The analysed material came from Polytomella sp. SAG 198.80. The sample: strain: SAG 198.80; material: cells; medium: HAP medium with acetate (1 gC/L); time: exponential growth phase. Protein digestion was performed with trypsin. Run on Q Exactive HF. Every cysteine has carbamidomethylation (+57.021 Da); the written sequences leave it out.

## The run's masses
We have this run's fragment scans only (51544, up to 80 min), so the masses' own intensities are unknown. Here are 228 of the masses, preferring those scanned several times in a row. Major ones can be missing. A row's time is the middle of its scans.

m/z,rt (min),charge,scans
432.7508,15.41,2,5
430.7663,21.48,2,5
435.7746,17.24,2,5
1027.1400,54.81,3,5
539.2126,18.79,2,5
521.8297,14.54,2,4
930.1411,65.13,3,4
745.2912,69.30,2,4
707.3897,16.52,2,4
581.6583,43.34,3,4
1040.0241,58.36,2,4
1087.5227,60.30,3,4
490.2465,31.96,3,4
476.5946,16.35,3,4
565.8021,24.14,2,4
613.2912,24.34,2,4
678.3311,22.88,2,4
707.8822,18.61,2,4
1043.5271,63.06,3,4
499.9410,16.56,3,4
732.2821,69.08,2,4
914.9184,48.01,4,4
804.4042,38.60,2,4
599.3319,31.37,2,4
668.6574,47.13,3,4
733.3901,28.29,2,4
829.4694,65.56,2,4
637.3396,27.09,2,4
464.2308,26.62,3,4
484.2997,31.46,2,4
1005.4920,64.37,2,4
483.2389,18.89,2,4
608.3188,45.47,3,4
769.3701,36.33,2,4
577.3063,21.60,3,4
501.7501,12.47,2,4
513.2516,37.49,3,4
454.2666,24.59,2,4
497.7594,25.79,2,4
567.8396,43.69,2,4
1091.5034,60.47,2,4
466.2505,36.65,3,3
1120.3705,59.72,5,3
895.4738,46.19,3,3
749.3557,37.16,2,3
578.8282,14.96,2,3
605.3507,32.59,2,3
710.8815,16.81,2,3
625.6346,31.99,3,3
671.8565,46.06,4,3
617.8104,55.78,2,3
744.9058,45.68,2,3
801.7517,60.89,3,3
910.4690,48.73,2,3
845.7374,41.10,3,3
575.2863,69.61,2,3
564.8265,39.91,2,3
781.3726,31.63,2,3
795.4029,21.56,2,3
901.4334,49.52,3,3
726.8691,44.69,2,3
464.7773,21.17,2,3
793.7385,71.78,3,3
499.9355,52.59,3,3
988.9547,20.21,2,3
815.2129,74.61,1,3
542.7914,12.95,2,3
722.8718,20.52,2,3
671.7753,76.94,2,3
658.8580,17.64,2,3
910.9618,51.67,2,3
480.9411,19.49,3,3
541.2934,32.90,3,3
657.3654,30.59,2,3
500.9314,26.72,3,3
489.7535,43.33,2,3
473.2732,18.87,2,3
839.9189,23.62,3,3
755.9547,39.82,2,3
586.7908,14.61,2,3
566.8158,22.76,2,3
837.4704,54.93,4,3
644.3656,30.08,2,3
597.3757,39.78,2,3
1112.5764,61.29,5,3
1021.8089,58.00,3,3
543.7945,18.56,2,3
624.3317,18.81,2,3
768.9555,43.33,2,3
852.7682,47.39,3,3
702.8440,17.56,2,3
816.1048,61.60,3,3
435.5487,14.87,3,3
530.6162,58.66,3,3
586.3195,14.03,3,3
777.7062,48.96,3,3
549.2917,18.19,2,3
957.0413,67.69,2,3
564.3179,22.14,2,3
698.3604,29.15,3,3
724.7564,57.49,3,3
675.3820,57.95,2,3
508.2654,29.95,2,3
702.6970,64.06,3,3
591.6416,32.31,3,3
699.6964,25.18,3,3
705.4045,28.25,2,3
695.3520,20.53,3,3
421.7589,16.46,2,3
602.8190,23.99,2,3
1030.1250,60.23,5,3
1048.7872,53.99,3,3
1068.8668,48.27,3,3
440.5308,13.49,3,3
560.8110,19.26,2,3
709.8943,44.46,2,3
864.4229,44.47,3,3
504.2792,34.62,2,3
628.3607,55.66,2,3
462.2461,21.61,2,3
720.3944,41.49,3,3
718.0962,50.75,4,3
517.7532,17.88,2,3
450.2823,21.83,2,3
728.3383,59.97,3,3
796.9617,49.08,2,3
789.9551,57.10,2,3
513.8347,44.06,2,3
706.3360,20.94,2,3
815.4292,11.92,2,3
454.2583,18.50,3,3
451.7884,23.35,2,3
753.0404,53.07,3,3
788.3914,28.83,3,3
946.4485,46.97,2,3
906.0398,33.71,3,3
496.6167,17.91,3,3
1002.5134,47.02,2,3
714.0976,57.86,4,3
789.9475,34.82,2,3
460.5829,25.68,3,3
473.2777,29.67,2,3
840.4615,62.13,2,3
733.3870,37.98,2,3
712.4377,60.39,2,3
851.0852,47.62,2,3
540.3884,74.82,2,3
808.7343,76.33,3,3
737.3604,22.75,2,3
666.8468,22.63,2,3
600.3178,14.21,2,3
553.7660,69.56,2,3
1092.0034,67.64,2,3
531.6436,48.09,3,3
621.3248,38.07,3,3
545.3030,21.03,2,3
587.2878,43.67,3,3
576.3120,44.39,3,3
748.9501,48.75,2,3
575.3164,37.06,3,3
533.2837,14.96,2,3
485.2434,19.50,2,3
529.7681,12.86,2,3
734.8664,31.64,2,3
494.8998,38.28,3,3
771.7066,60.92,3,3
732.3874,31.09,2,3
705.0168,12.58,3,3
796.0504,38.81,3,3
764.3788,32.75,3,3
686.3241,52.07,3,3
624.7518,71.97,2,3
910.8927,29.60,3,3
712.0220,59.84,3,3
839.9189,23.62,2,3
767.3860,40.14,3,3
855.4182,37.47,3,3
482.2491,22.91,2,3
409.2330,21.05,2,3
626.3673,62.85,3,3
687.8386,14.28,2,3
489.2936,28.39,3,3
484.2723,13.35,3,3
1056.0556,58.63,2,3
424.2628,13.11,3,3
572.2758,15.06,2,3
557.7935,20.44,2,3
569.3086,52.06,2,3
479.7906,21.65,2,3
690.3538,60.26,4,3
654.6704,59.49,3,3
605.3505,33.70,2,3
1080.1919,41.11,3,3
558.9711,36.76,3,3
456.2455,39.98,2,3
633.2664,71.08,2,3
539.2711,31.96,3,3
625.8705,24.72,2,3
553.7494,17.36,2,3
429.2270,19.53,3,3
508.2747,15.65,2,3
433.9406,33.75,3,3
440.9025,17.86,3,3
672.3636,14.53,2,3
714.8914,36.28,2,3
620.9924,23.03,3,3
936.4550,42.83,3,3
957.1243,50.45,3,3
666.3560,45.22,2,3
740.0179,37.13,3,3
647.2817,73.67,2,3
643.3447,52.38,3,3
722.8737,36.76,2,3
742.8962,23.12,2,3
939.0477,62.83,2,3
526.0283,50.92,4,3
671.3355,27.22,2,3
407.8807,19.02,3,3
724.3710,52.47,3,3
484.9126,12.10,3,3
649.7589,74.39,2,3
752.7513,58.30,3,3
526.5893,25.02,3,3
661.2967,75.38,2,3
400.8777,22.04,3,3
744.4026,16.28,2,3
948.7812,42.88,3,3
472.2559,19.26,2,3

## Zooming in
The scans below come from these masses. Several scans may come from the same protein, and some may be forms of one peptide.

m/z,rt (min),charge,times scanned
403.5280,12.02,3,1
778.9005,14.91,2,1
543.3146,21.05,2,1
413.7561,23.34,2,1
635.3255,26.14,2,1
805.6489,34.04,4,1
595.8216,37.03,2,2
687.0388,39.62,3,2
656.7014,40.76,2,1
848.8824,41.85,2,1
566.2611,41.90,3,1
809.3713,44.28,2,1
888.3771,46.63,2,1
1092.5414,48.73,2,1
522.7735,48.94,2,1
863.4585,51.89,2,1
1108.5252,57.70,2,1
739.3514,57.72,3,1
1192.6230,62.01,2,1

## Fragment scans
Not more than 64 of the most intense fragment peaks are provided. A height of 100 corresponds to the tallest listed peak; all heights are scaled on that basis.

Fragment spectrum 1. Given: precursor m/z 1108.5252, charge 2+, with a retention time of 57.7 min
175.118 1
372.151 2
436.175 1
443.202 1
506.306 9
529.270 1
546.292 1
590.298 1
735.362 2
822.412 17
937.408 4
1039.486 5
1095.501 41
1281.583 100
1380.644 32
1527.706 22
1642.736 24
Likeliest peptide: AFGQGLDFVWGTDSNDFALR 0.90
Peaks accounted for: 1281.583 (y11) | 1095.501 (y10) | 1380.644 (y12) | 1642.736 (y14) | 1527.706 (y13) | 822.412 (y7) | 506.306 (y4) | 175.118 (y1) | 443.202 (b5-H2O)

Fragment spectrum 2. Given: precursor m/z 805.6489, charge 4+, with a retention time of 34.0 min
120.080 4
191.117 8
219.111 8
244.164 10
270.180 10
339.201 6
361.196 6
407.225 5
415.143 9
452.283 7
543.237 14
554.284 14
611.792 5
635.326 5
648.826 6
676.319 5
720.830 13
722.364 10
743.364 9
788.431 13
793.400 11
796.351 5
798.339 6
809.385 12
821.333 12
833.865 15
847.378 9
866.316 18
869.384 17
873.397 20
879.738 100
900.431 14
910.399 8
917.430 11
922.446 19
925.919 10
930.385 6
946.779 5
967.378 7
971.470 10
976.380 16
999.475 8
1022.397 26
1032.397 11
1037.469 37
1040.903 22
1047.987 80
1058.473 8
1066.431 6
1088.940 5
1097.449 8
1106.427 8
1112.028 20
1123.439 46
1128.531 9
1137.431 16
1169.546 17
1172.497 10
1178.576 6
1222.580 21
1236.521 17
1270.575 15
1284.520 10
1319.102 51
Likeliest peptide: GVLLSLPSDDKPFIAGEEEGKDEASSSAAATK 0.99
Peaks accounted for: 879.738 (y26^3) | 1047.987 (y21^2) | 1319.102 (y26^2) | 1037.469 (y11) | 1222.580 (y13) | 1112.028 (y22^2) | 922.446 (y10) | 1169.546 (y23^2) | 869.384 (y18^2) | 833.865 (y17^2) | 1270.575 (y25^2) | 543.237 (internal PSDDK) | 793.400 (y9) | 917.430 (y27^3) | 270.180 (b3) | 925.919 (y19^2) | 722.364 (y8) | 847.378 (y25^3) | 415.143 (internal PSDD) | 999.475 (y20^2) | 452.283 (b5-H2O) | 796.351 (y16-H2O^2) | 611.792 (y13^2) | 676.319 (y14^2) | 635.326 (y7) | 120.080 (Imm-F)

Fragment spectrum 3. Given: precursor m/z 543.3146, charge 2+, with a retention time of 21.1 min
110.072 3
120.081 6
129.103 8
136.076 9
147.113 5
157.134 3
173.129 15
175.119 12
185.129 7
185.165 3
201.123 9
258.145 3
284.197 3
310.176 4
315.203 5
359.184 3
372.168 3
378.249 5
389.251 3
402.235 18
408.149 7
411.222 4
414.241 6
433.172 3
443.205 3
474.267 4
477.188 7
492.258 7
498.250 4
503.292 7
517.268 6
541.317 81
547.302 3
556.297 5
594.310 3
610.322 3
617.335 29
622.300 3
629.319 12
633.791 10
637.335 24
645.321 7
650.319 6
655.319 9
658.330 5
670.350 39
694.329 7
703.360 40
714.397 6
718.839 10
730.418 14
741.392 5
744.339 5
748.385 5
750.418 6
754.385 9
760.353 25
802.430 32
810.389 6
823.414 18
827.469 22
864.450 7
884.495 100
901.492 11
Likeliest peptide: ALVVSVDPTGK 0.99
Peaks accounted for: 703.360 (y7) | 802.430 (y8) | 402.235 (y4) | 901.492 (y9) | 129.103 (y1-H2O) | 185.129 (b2) | 517.268 (y5) | 147.113 (y1) | 157.134 (a2) | 284.197 (b3)
Probable second peptide in the scan: YGLIYAGAQK [z=2] - 474.267 (y5) | 610.322 (b5) | 637.335 (y6) | 750.418 (y7)

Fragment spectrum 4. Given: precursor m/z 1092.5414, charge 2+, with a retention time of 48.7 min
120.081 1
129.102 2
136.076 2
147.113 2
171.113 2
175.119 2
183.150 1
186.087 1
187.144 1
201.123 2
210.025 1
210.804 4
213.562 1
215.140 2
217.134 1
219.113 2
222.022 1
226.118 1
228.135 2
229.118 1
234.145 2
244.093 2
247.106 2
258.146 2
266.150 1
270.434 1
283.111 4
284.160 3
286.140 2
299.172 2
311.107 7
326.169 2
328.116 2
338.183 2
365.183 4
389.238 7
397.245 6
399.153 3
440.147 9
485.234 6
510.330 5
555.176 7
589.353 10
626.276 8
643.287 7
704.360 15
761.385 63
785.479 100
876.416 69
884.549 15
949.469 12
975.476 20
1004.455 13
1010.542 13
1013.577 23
Likeliest peptide: M[+15.9949]YEDTESSLVEVPVSIIEK 0.99
Peaks accounted for: 785.479 (y7) | 1013.577 (y9) | 884.549 (y8) | 589.353 (y5) | 440.147 (b3) | 555.176 (b4) | 389.238 (y3) | 311.107 (b2) | 397.245 (internal PVSI) | 510.330 (internal PVSII) | 283.111 (a2) | 284.160 (internal PVS) | 326.169 (internal EVP) | 258.146 (y2-H2O) | 147.113 (y1) | 136.076 (Imm-Y) | 247.106 (b2-CH4SO) | 129.102 (y1-H2O) | 266.150 (internal PVS-H2O)

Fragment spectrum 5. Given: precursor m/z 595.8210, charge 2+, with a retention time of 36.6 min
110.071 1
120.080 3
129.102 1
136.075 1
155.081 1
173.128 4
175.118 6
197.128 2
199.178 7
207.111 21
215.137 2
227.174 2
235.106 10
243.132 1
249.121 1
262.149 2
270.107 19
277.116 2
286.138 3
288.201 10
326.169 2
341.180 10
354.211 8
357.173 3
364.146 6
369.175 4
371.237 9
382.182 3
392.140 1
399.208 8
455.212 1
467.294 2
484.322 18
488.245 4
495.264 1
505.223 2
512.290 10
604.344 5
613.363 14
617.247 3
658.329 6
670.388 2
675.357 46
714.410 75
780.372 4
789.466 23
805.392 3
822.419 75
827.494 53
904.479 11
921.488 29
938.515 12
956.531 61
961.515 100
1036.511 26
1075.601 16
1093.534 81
Likeliest peptide: SFEITELPVR 0.99
Peaks accounted for: 714.410 (y6) | 956.531 (y8) | 827.494 (y7) | 207.111 (a2) | 484.322 (y4) | 613.363 (y5) | 938.515 (y8-H2O) | 235.106 (b2) | 371.237 (y3) | 354.211 (y3-NH3) | 364.146 (b3) | 175.118 (y1) | 120.080 (Imm-F) | 467.294 (y4-NH3)

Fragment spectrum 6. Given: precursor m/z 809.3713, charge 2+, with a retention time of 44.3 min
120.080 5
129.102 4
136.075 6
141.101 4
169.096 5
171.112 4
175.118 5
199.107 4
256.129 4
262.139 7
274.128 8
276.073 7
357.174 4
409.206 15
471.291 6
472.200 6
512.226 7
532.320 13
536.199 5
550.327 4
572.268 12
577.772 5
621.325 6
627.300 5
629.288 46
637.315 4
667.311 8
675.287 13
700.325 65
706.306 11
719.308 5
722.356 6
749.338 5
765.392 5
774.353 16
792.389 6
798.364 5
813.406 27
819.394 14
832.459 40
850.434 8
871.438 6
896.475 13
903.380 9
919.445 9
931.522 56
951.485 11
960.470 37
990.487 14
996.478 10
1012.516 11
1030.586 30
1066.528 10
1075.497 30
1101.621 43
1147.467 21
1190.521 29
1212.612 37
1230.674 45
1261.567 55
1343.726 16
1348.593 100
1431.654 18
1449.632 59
Likeliest peptide: APTSADDFIAGYFDK 0.99
Peaks accounted for: 1348.593 (y12) | 700.325 (y6) | 1449.632 (y13) | 1261.567 (y11) | 629.288 (y5) | 960.470 (y8) | 1075.497 (y9) | 1190.521 (y10) | 813.406 (y7) | 1431.654 (y13-H2O) | 409.206 (y3) | 572.268 (y4) | 262.139 (y2) | 472.200 (internal PTSAD) | 136.075 (Imm-Y) | 169.096 (b2) | 120.080 (Imm-F) | 199.107 (internal PT) | 129.102 (y1-H2O) | 141.101 (a2) | 357.174 (b4) | 171.112 (internal PT-CO)

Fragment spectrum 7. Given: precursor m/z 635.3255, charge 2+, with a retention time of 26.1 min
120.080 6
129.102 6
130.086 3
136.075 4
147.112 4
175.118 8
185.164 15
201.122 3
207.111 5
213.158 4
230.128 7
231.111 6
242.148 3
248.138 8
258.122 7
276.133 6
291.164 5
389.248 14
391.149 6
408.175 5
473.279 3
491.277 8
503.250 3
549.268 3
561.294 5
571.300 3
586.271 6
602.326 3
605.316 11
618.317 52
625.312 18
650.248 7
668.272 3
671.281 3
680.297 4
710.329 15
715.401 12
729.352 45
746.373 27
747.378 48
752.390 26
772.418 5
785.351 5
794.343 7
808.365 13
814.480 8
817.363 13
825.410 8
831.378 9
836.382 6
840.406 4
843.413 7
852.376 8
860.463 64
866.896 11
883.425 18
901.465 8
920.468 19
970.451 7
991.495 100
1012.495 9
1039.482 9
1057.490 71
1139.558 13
Likeliest peptide: VISSMFNTVSGK 0.99
Peaks accounted for: 1057.490 (y10) | 752.390 (y7) | 883.425 (y8) | 185.164 (a2) | 605.316 (y6) | 1039.482 (y10-H2O) | 491.277 (y5) | 970.451 (y9) | 129.102 (y1-H2O) | 120.080 (Imm-F) | 291.164 (y3) | 213.158 (b2) | 147.112 (y1) | 130.086 (y1-NH3)

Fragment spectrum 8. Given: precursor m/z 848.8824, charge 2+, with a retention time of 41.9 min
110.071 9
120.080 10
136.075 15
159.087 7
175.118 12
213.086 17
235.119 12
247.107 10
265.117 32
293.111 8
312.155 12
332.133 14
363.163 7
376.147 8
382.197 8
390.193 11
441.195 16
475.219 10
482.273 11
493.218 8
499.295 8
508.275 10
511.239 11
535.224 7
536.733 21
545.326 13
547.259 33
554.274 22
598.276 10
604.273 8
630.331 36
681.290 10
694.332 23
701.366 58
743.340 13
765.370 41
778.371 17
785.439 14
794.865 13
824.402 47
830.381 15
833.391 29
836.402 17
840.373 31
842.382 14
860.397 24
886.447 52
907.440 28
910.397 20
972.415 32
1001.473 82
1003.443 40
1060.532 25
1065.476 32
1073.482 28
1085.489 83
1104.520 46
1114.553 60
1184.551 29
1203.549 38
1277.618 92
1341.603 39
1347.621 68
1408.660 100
Likeliest peptide: HPDYVIFYDWEGR 0.99
Peaks accounted for: 1085.489 (y8) | 1347.621 (y10) | 547.259 (y4) | 972.415 (y7) | 840.373 (precursor-NH3^2) | 1184.551 (y9) | 136.075 (Imm-Y) | 332.133 (b3-H2O) | 175.118 (y1) | 235.119 (b2) | 475.219 (internal PDYV) | 120.080 (Imm-F) | 110.071 (Imm-H) | 376.147 (internal PDY)

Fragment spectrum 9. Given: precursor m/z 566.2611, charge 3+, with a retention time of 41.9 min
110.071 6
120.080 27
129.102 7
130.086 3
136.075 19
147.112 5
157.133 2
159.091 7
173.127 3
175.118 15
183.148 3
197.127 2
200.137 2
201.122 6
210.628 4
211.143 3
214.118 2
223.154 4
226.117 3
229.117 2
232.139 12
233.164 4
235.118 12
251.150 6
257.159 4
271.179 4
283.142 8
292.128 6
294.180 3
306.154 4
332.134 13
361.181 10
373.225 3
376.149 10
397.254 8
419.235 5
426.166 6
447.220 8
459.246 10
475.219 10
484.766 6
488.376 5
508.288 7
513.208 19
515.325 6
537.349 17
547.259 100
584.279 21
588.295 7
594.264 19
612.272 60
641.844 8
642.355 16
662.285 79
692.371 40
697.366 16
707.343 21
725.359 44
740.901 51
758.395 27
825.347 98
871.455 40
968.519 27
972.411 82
The same neutral mass as scan 8, in a different charge state and at about the same time. The peaks in common include scan 8's b2, y1, y4 and y7.
Likeliest peptide: HPDYVIFYDWEGR 0.99
Peaks accounted for: 547.259 (y4) | 825.347 (y6) | 972.411 (y7) | 662.285 (y5) | 612.272 (b5) | 725.359 (b6) | 120.080 (Imm-F) | 584.279 (y9-NH3^2) | 707.343 (b6-H2O) | 136.075 (Imm-Y) | 594.264 (b5-H2O) | 513.208 (b4) | 697.366 (a6) | 175.118 (y1) | 332.134 (b3-H2O) | 232.139 (y2) | 235.118 (b2) | 376.149 (internal PDY) | 361.181 (y3) | 475.219 (internal PDYV) | 588.295 (internal PDYVI) | 159.091 (Imm-W) | 110.071 (Imm-H) | 426.166 (internal FYD)

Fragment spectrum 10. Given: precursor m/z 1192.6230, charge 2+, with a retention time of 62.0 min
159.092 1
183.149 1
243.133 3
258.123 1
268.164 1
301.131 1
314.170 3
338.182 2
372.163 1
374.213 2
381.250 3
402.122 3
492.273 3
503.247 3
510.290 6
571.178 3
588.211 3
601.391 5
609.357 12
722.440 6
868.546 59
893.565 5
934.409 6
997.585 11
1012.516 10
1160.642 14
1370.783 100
Likeliest peptide: IEAWNGDDLPIYEPGLLEVIK 0.90
Peaks accounted for: 1370.783 (y12) | 868.546 (y8) | 1160.642 (y10) | 609.357 (internal PGLLEV) | 997.585 (y9) | 510.290 (internal PGLLE) | 601.391 (y5) | 314.170 (b3) | 243.133 (b2) | 503.247 (internal PIYE) | 402.122 (internal NGDD) | 381.250 (internal PGLL) | 258.123 (internal AW) | 268.164 (internal PGL) | 372.163 (internal AWN) | 159.092 (Imm-W)

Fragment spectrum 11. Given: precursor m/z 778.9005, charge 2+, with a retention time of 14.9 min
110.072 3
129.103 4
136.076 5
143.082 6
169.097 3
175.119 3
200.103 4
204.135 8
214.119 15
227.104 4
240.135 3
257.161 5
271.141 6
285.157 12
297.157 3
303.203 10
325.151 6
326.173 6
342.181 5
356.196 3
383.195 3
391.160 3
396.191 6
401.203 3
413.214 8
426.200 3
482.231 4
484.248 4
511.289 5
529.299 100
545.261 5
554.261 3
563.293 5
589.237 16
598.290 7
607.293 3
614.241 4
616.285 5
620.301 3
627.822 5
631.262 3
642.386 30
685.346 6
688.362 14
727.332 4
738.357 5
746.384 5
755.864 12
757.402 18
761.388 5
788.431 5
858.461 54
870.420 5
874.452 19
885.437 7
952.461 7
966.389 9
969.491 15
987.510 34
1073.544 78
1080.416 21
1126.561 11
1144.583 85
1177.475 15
Likeliest peptide: AAAAQASQTDLPEVGK 0.99
Peaks accounted for: 529.299 (y5) | 1144.583 (y11) | 1073.544 (y10) | 858.461 (y8) | 642.386 (y6) | 757.402 (y7) | 969.491 (y9-NH3) | 214.119 (b3) | 285.157 (b4) | 1126.561 (y11-H2O) | 303.203 (y3) | 204.135 (y2) | 413.214 (b5) | 396.191 (b5-NH3) | 271.141 (internal AAQ) | 326.173 (internal DLP) | 143.082 (b2) | 627.822 (y12-H2O^2) | 342.181 (internal AAAQ) | 511.289 (y5-H2O) | 257.161 (a4) | 129.103 (y1-H2O) | 200.103 (internal AQ) | 484.248 (b6) | 227.104 (internal PE) | 554.261 (b7-NH3) | 383.195 (internal PEVG)

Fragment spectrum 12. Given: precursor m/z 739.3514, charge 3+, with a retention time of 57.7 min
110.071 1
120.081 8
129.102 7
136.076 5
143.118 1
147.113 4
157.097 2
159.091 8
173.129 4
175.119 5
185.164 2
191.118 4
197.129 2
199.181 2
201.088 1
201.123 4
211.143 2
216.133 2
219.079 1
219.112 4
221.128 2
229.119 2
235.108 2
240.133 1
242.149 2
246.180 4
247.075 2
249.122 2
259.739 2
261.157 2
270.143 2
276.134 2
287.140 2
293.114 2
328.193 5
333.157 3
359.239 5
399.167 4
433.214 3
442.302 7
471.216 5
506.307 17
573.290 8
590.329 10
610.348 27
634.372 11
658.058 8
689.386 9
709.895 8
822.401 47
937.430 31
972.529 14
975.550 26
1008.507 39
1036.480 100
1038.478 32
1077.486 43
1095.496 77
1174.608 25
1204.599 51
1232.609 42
Same neutral mass as scan 1, in a different charge state and at about the same time. Shared peaks include that scan's y1, y4, y7 and y10.
Likeliest peptide: AFGQGLDFVWGTDSNDFALR 0.90
Peaks accounted for: 1095.496 (y10) | 822.401 (y7) | 1077.486 (y10-H2O) | 1038.478 (y9) | 937.430 (y8) | 506.307 (y4) | 120.081 (Imm-F) | 159.091 (Imm-W) | 175.119 (y1) | 359.239 (y3) | 219.112 (b2) | 191.118 (a2) | 333.157 (internal FGQ) | 276.134 (b3)

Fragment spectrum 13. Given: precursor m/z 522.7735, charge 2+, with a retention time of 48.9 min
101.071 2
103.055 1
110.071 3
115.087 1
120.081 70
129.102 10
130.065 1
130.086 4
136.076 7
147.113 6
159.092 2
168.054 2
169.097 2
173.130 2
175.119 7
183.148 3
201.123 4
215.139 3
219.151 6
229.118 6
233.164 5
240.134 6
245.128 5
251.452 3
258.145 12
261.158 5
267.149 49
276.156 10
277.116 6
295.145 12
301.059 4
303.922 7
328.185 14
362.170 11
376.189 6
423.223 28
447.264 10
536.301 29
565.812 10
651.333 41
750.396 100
Likeliest peptide: FFVDLFEK 0.99
Peaks accounted for: 750.396 (y6) | 120.081 (Imm-F) | 267.149 (a2) | 651.333 (y5) | 536.301 (y4) | 423.223 (y3) | 328.185 (internal VDL) | 295.145 (b2) | 258.145 (y2-H2O) | 362.170 (internal FVD) | 276.156 (y2) | 129.102 (y1-H2O) | 147.113 (y1) | 376.189 (internal DLF) | 277.116 (internal FE) | 229.118 (internal DL) | 233.164 (internal LF-CO) | 261.158 (internal LF) | 201.123 (internal DL-CO) | 130.086 (y1-NH3)

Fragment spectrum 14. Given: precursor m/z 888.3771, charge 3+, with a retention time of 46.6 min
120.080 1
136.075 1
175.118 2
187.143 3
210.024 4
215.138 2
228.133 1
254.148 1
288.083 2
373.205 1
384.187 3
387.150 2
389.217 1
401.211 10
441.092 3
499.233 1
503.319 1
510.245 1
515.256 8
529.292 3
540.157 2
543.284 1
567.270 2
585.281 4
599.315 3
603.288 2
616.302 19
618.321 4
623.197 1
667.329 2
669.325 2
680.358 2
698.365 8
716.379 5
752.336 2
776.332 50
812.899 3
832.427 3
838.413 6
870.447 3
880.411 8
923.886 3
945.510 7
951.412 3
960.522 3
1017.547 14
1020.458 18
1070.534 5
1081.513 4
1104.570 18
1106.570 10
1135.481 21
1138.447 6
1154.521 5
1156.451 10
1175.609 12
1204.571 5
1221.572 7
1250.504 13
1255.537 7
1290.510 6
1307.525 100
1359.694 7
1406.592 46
Likeliest peptide: none found

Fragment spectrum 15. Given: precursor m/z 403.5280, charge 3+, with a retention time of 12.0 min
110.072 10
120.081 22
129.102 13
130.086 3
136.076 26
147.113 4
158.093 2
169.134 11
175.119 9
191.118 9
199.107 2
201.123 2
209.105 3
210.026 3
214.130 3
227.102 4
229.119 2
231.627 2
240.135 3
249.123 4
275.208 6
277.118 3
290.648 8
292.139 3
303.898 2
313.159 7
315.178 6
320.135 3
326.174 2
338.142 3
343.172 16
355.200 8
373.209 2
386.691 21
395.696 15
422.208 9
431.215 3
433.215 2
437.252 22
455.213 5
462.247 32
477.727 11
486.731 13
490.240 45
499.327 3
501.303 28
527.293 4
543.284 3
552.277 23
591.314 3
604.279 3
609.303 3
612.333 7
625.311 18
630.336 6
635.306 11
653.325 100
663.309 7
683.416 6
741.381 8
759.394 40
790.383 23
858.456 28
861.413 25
Likeliest peptide: AFEAHTDYVR 0.99
Peaks accounted for: 653.325 (y5) | 136.076 (Imm-Y) | 861.413 (y7) | 552.277 (y4) | 790.383 (y6) | 437.252 (y3) | 120.081 (Imm-F) | 386.691 (y6-H2O^2) | 395.696 (y6^2) | 486.731 (y8-H2O^2) | 110.072 (Imm-H) | 175.119 (y1) | 422.208 (y7-H2O^2) | 191.118 (a2) | 249.123 (internal FE-CO) | 209.105 (internal AH) | 277.118 (internal FE) | 431.215 (y7^2) | 158.093 (y1-NH3)
Probable second peptide in the scan: GREFYPVEEPEKK [z=4] - 147.113 (y1) | 214.130 (b2) | 275.208 (y2) | 343.172 (b3) | 490.240 (b4) | 501.303 (y4) | 858.456 (y7)

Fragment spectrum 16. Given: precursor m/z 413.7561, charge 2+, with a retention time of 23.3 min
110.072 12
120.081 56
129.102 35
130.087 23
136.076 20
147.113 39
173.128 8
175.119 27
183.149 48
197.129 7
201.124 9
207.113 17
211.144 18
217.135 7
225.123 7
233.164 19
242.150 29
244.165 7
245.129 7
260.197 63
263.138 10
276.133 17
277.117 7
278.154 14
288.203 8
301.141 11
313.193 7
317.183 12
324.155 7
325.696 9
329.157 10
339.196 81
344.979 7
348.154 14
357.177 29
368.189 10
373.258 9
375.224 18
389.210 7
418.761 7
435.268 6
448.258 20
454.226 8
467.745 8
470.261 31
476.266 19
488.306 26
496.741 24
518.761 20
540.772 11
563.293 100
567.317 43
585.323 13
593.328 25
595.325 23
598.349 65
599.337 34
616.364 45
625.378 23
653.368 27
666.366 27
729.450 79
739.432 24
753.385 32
Likeliest peptide: PLQLDIK 0.98
Peaks accounted for: 729.450 (y6) | 260.197 (y2) | 183.149 (a2) | 616.364 (y5) | 567.317 (b5) | 147.113 (y1) | 129.102 (y1-H2O) | 599.337 (y5-NH3) | 470.261 (internal LQLD) | 357.177 (internal QLD) | 488.306 (y4) | 130.087 (y1-NH3) | 211.144 (b2) | 375.224 (y3)

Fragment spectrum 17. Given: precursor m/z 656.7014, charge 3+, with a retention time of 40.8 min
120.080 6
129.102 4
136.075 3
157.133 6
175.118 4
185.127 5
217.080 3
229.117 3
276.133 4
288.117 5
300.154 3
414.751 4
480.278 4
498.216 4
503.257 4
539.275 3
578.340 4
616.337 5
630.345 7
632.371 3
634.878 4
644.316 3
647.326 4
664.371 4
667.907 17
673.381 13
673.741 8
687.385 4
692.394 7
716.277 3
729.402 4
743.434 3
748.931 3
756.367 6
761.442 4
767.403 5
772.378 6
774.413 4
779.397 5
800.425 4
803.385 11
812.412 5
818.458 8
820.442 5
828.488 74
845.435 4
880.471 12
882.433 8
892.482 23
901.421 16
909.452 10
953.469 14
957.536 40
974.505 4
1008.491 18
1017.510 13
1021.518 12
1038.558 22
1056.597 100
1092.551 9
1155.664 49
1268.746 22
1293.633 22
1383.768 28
Likeliest peptide: LASEALDLVVEPVKETVR 0.99
Peaks accounted for: 1056.597 (y9) | 828.488 (y7) | 1155.664 (y10) | 957.536 (y8) | 1383.768 (y12) | 892.482 (y16^2) | 1268.746 (y11) | 692.394 (y12^2) | 157.133 (a2) | 288.117 (internal ASE) | 185.127 (b2) | 175.118 (y1) | 414.751 (y7^2) | 634.878 (y11^2) | 578.340 (y10^2) | 632.371 (y5) | 300.154 (internal ALD) | 229.117 (internal LD) | 748.931 (y13^2) | 217.080 (internal SE)

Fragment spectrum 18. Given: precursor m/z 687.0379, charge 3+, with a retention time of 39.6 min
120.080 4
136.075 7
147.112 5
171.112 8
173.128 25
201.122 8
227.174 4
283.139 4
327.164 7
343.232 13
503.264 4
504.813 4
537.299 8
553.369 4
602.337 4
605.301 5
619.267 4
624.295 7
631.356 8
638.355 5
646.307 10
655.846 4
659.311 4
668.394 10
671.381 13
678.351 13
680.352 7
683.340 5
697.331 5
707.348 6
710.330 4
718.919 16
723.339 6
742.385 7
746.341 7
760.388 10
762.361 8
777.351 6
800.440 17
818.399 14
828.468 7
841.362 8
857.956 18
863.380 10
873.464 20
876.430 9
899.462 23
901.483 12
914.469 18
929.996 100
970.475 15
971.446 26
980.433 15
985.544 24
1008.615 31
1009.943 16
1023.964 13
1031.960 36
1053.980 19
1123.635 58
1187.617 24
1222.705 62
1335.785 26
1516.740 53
Likeliest peptide: SLGSDYTLVDGERLPLPVK 0.99
Peaks accounted for: 929.996 (y17^2) | 1222.705 (y11) | 1123.635 (y10) | 1008.615 (y9) | 1335.785 (y12) | 173.128 (a2) | 857.956 (y15^2) | 800.440 (y14^2) | 718.919 (y13^2) | 343.232 (y3) | 901.483 (y16^2) | 668.394 (y12^2) | 201.122 (b2) | 171.112 (internal LG) | 136.075 (Imm-Y) | 327.164 (b4-H2O) | 147.112 (y1) | 697.331 (b13^2) | 553.369 (y5) | 504.813 (y9^2)

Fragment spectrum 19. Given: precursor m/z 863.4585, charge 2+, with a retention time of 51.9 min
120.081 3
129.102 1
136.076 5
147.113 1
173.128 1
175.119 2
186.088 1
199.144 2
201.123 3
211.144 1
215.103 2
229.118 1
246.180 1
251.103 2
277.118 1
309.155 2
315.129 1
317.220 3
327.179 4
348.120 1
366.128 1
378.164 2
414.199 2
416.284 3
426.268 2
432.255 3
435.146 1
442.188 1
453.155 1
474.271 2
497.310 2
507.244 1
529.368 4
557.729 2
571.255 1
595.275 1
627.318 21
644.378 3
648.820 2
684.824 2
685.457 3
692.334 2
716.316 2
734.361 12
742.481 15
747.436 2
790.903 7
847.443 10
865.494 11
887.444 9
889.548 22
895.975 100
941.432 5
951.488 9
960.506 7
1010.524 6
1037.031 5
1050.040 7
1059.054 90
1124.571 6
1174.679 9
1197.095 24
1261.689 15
Likeliest peptide: VDYSSDGLFGGVLVAVK 0.99
Peaks accounted for: 889.548 (y9) | 742.481 (y8) | 1174.679 (y12) | 136.076 (Imm-Y) | 529.368 (y5) | 317.220 (y3) | 685.457 (y7) | 416.284 (y4) | 120.081 (Imm-F) | 215.103 (b2) | 378.164 (b3) | 129.102 (y1-H2O) | 147.113 (y1) | 246.180 (y2)

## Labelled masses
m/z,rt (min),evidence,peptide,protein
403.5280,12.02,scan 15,AFEAHTDYVR,Beta'-coat protein (A0A7S0VFA5)
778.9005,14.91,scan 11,AAAAQASQTDLPEVGK,S1 motif domain-containing protein (A0A7S0UUT8)
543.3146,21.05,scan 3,ALVVSVDPTGK,S1 motif domain-containing protein (A0A7S0UUT8)
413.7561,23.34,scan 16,PLQLDIK,Beta'-coat protein (A0A7S0VFA5)
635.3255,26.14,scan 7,VISSMFNTVSGK,UDP-glucose 6-dehydrogenase (A0A7S0UYA1)
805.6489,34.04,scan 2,GVLLSLPSDDKPFIAGEEEGKDEASSSAAATK,S1 motif domain-containing protein (A0A7S0UUT8)
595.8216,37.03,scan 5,SFEITELPVR,Beta'-coat protein (A0A7S0VFA5)
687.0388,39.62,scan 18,SLGSDYTLVDGERLPLPVK,Beta'-coat protein (A0A7S0VFA5)
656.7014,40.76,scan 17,LASEALDLVVEPVKETVR,PH domain-containing protein (A0A7S0UZ79)
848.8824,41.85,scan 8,HPDYVIFYDWEGR,Beta'-coat protein (A0A7S0VFA5)
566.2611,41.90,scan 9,HPDYVIFYDWEGR,Beta'-coat protein (A0A7S0VFA5)
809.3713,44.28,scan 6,APTSADDFIAGYFDK,PH domain-containing protein (A0A7S0UZ79)
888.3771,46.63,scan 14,unknown,-
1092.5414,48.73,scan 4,M[+15.9949]YEDTESSLVEVPVSIIEK,PH domain-containing protein (A0A7S0UZ79)
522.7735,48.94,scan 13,FFVDLFEK,S1 motif domain-containing protein (A0A7S0UUT8)
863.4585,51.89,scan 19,VDYSSDGLFGGVLVAVK,Beta'-coat protein (A0A7S0VFA5)
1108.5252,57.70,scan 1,AFGQGLDFVWGTDSNDFALR,Beta'-coat protein (A0A7S0VFA5)
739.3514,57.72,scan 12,AFGQGLDFVWGTDSNDFALR,Beta'-coat protein (A0A7S0VFA5)
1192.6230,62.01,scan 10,IEAWNGDDLPIYEPGLLEVIK,UDP-glucose 6-dehydrogenase (A0A7S0UYA1)

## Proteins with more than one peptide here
- Scans 1, 5, 8, 9, 12, 15, 16, 18 and 19: 7 peptides of Beta'-coat protein (PPAR00522_LOCUS19012, A0A7S0VFA5, Polytomella parva). These scans cover residues 2-8, 52-61, 94-103, 329-347, 388-407 and 427-456 of its 513 residues.
- Scans 2, 3, 11 and 13: 4 peptides of S1 motif domain-containing protein (PPAR00522_LOCUS9000, A0A7S0UUT8, Polytomella parva). These scans cover residues 453-484, 695-705, 729-744 and 766-773 of its 1047 residues.
- Scans 4, 6 and 17: 3 peptides of PH domain-containing protein (PPAR00522_LOCUS9762, A0A7S0UZ79, Polytomella parva). These scans cover residues 1-19, 125-142 and 313-327 of its 484 residues.
- Scans 7 and 10: 2 peptides of UDP-glucose 6-dehydrogenase (PPAR00522_LOCUS5750, A0A7S0UYA1, Polytomella parva). These scans cover residues 40-60 and 317-328 of its 479 residues.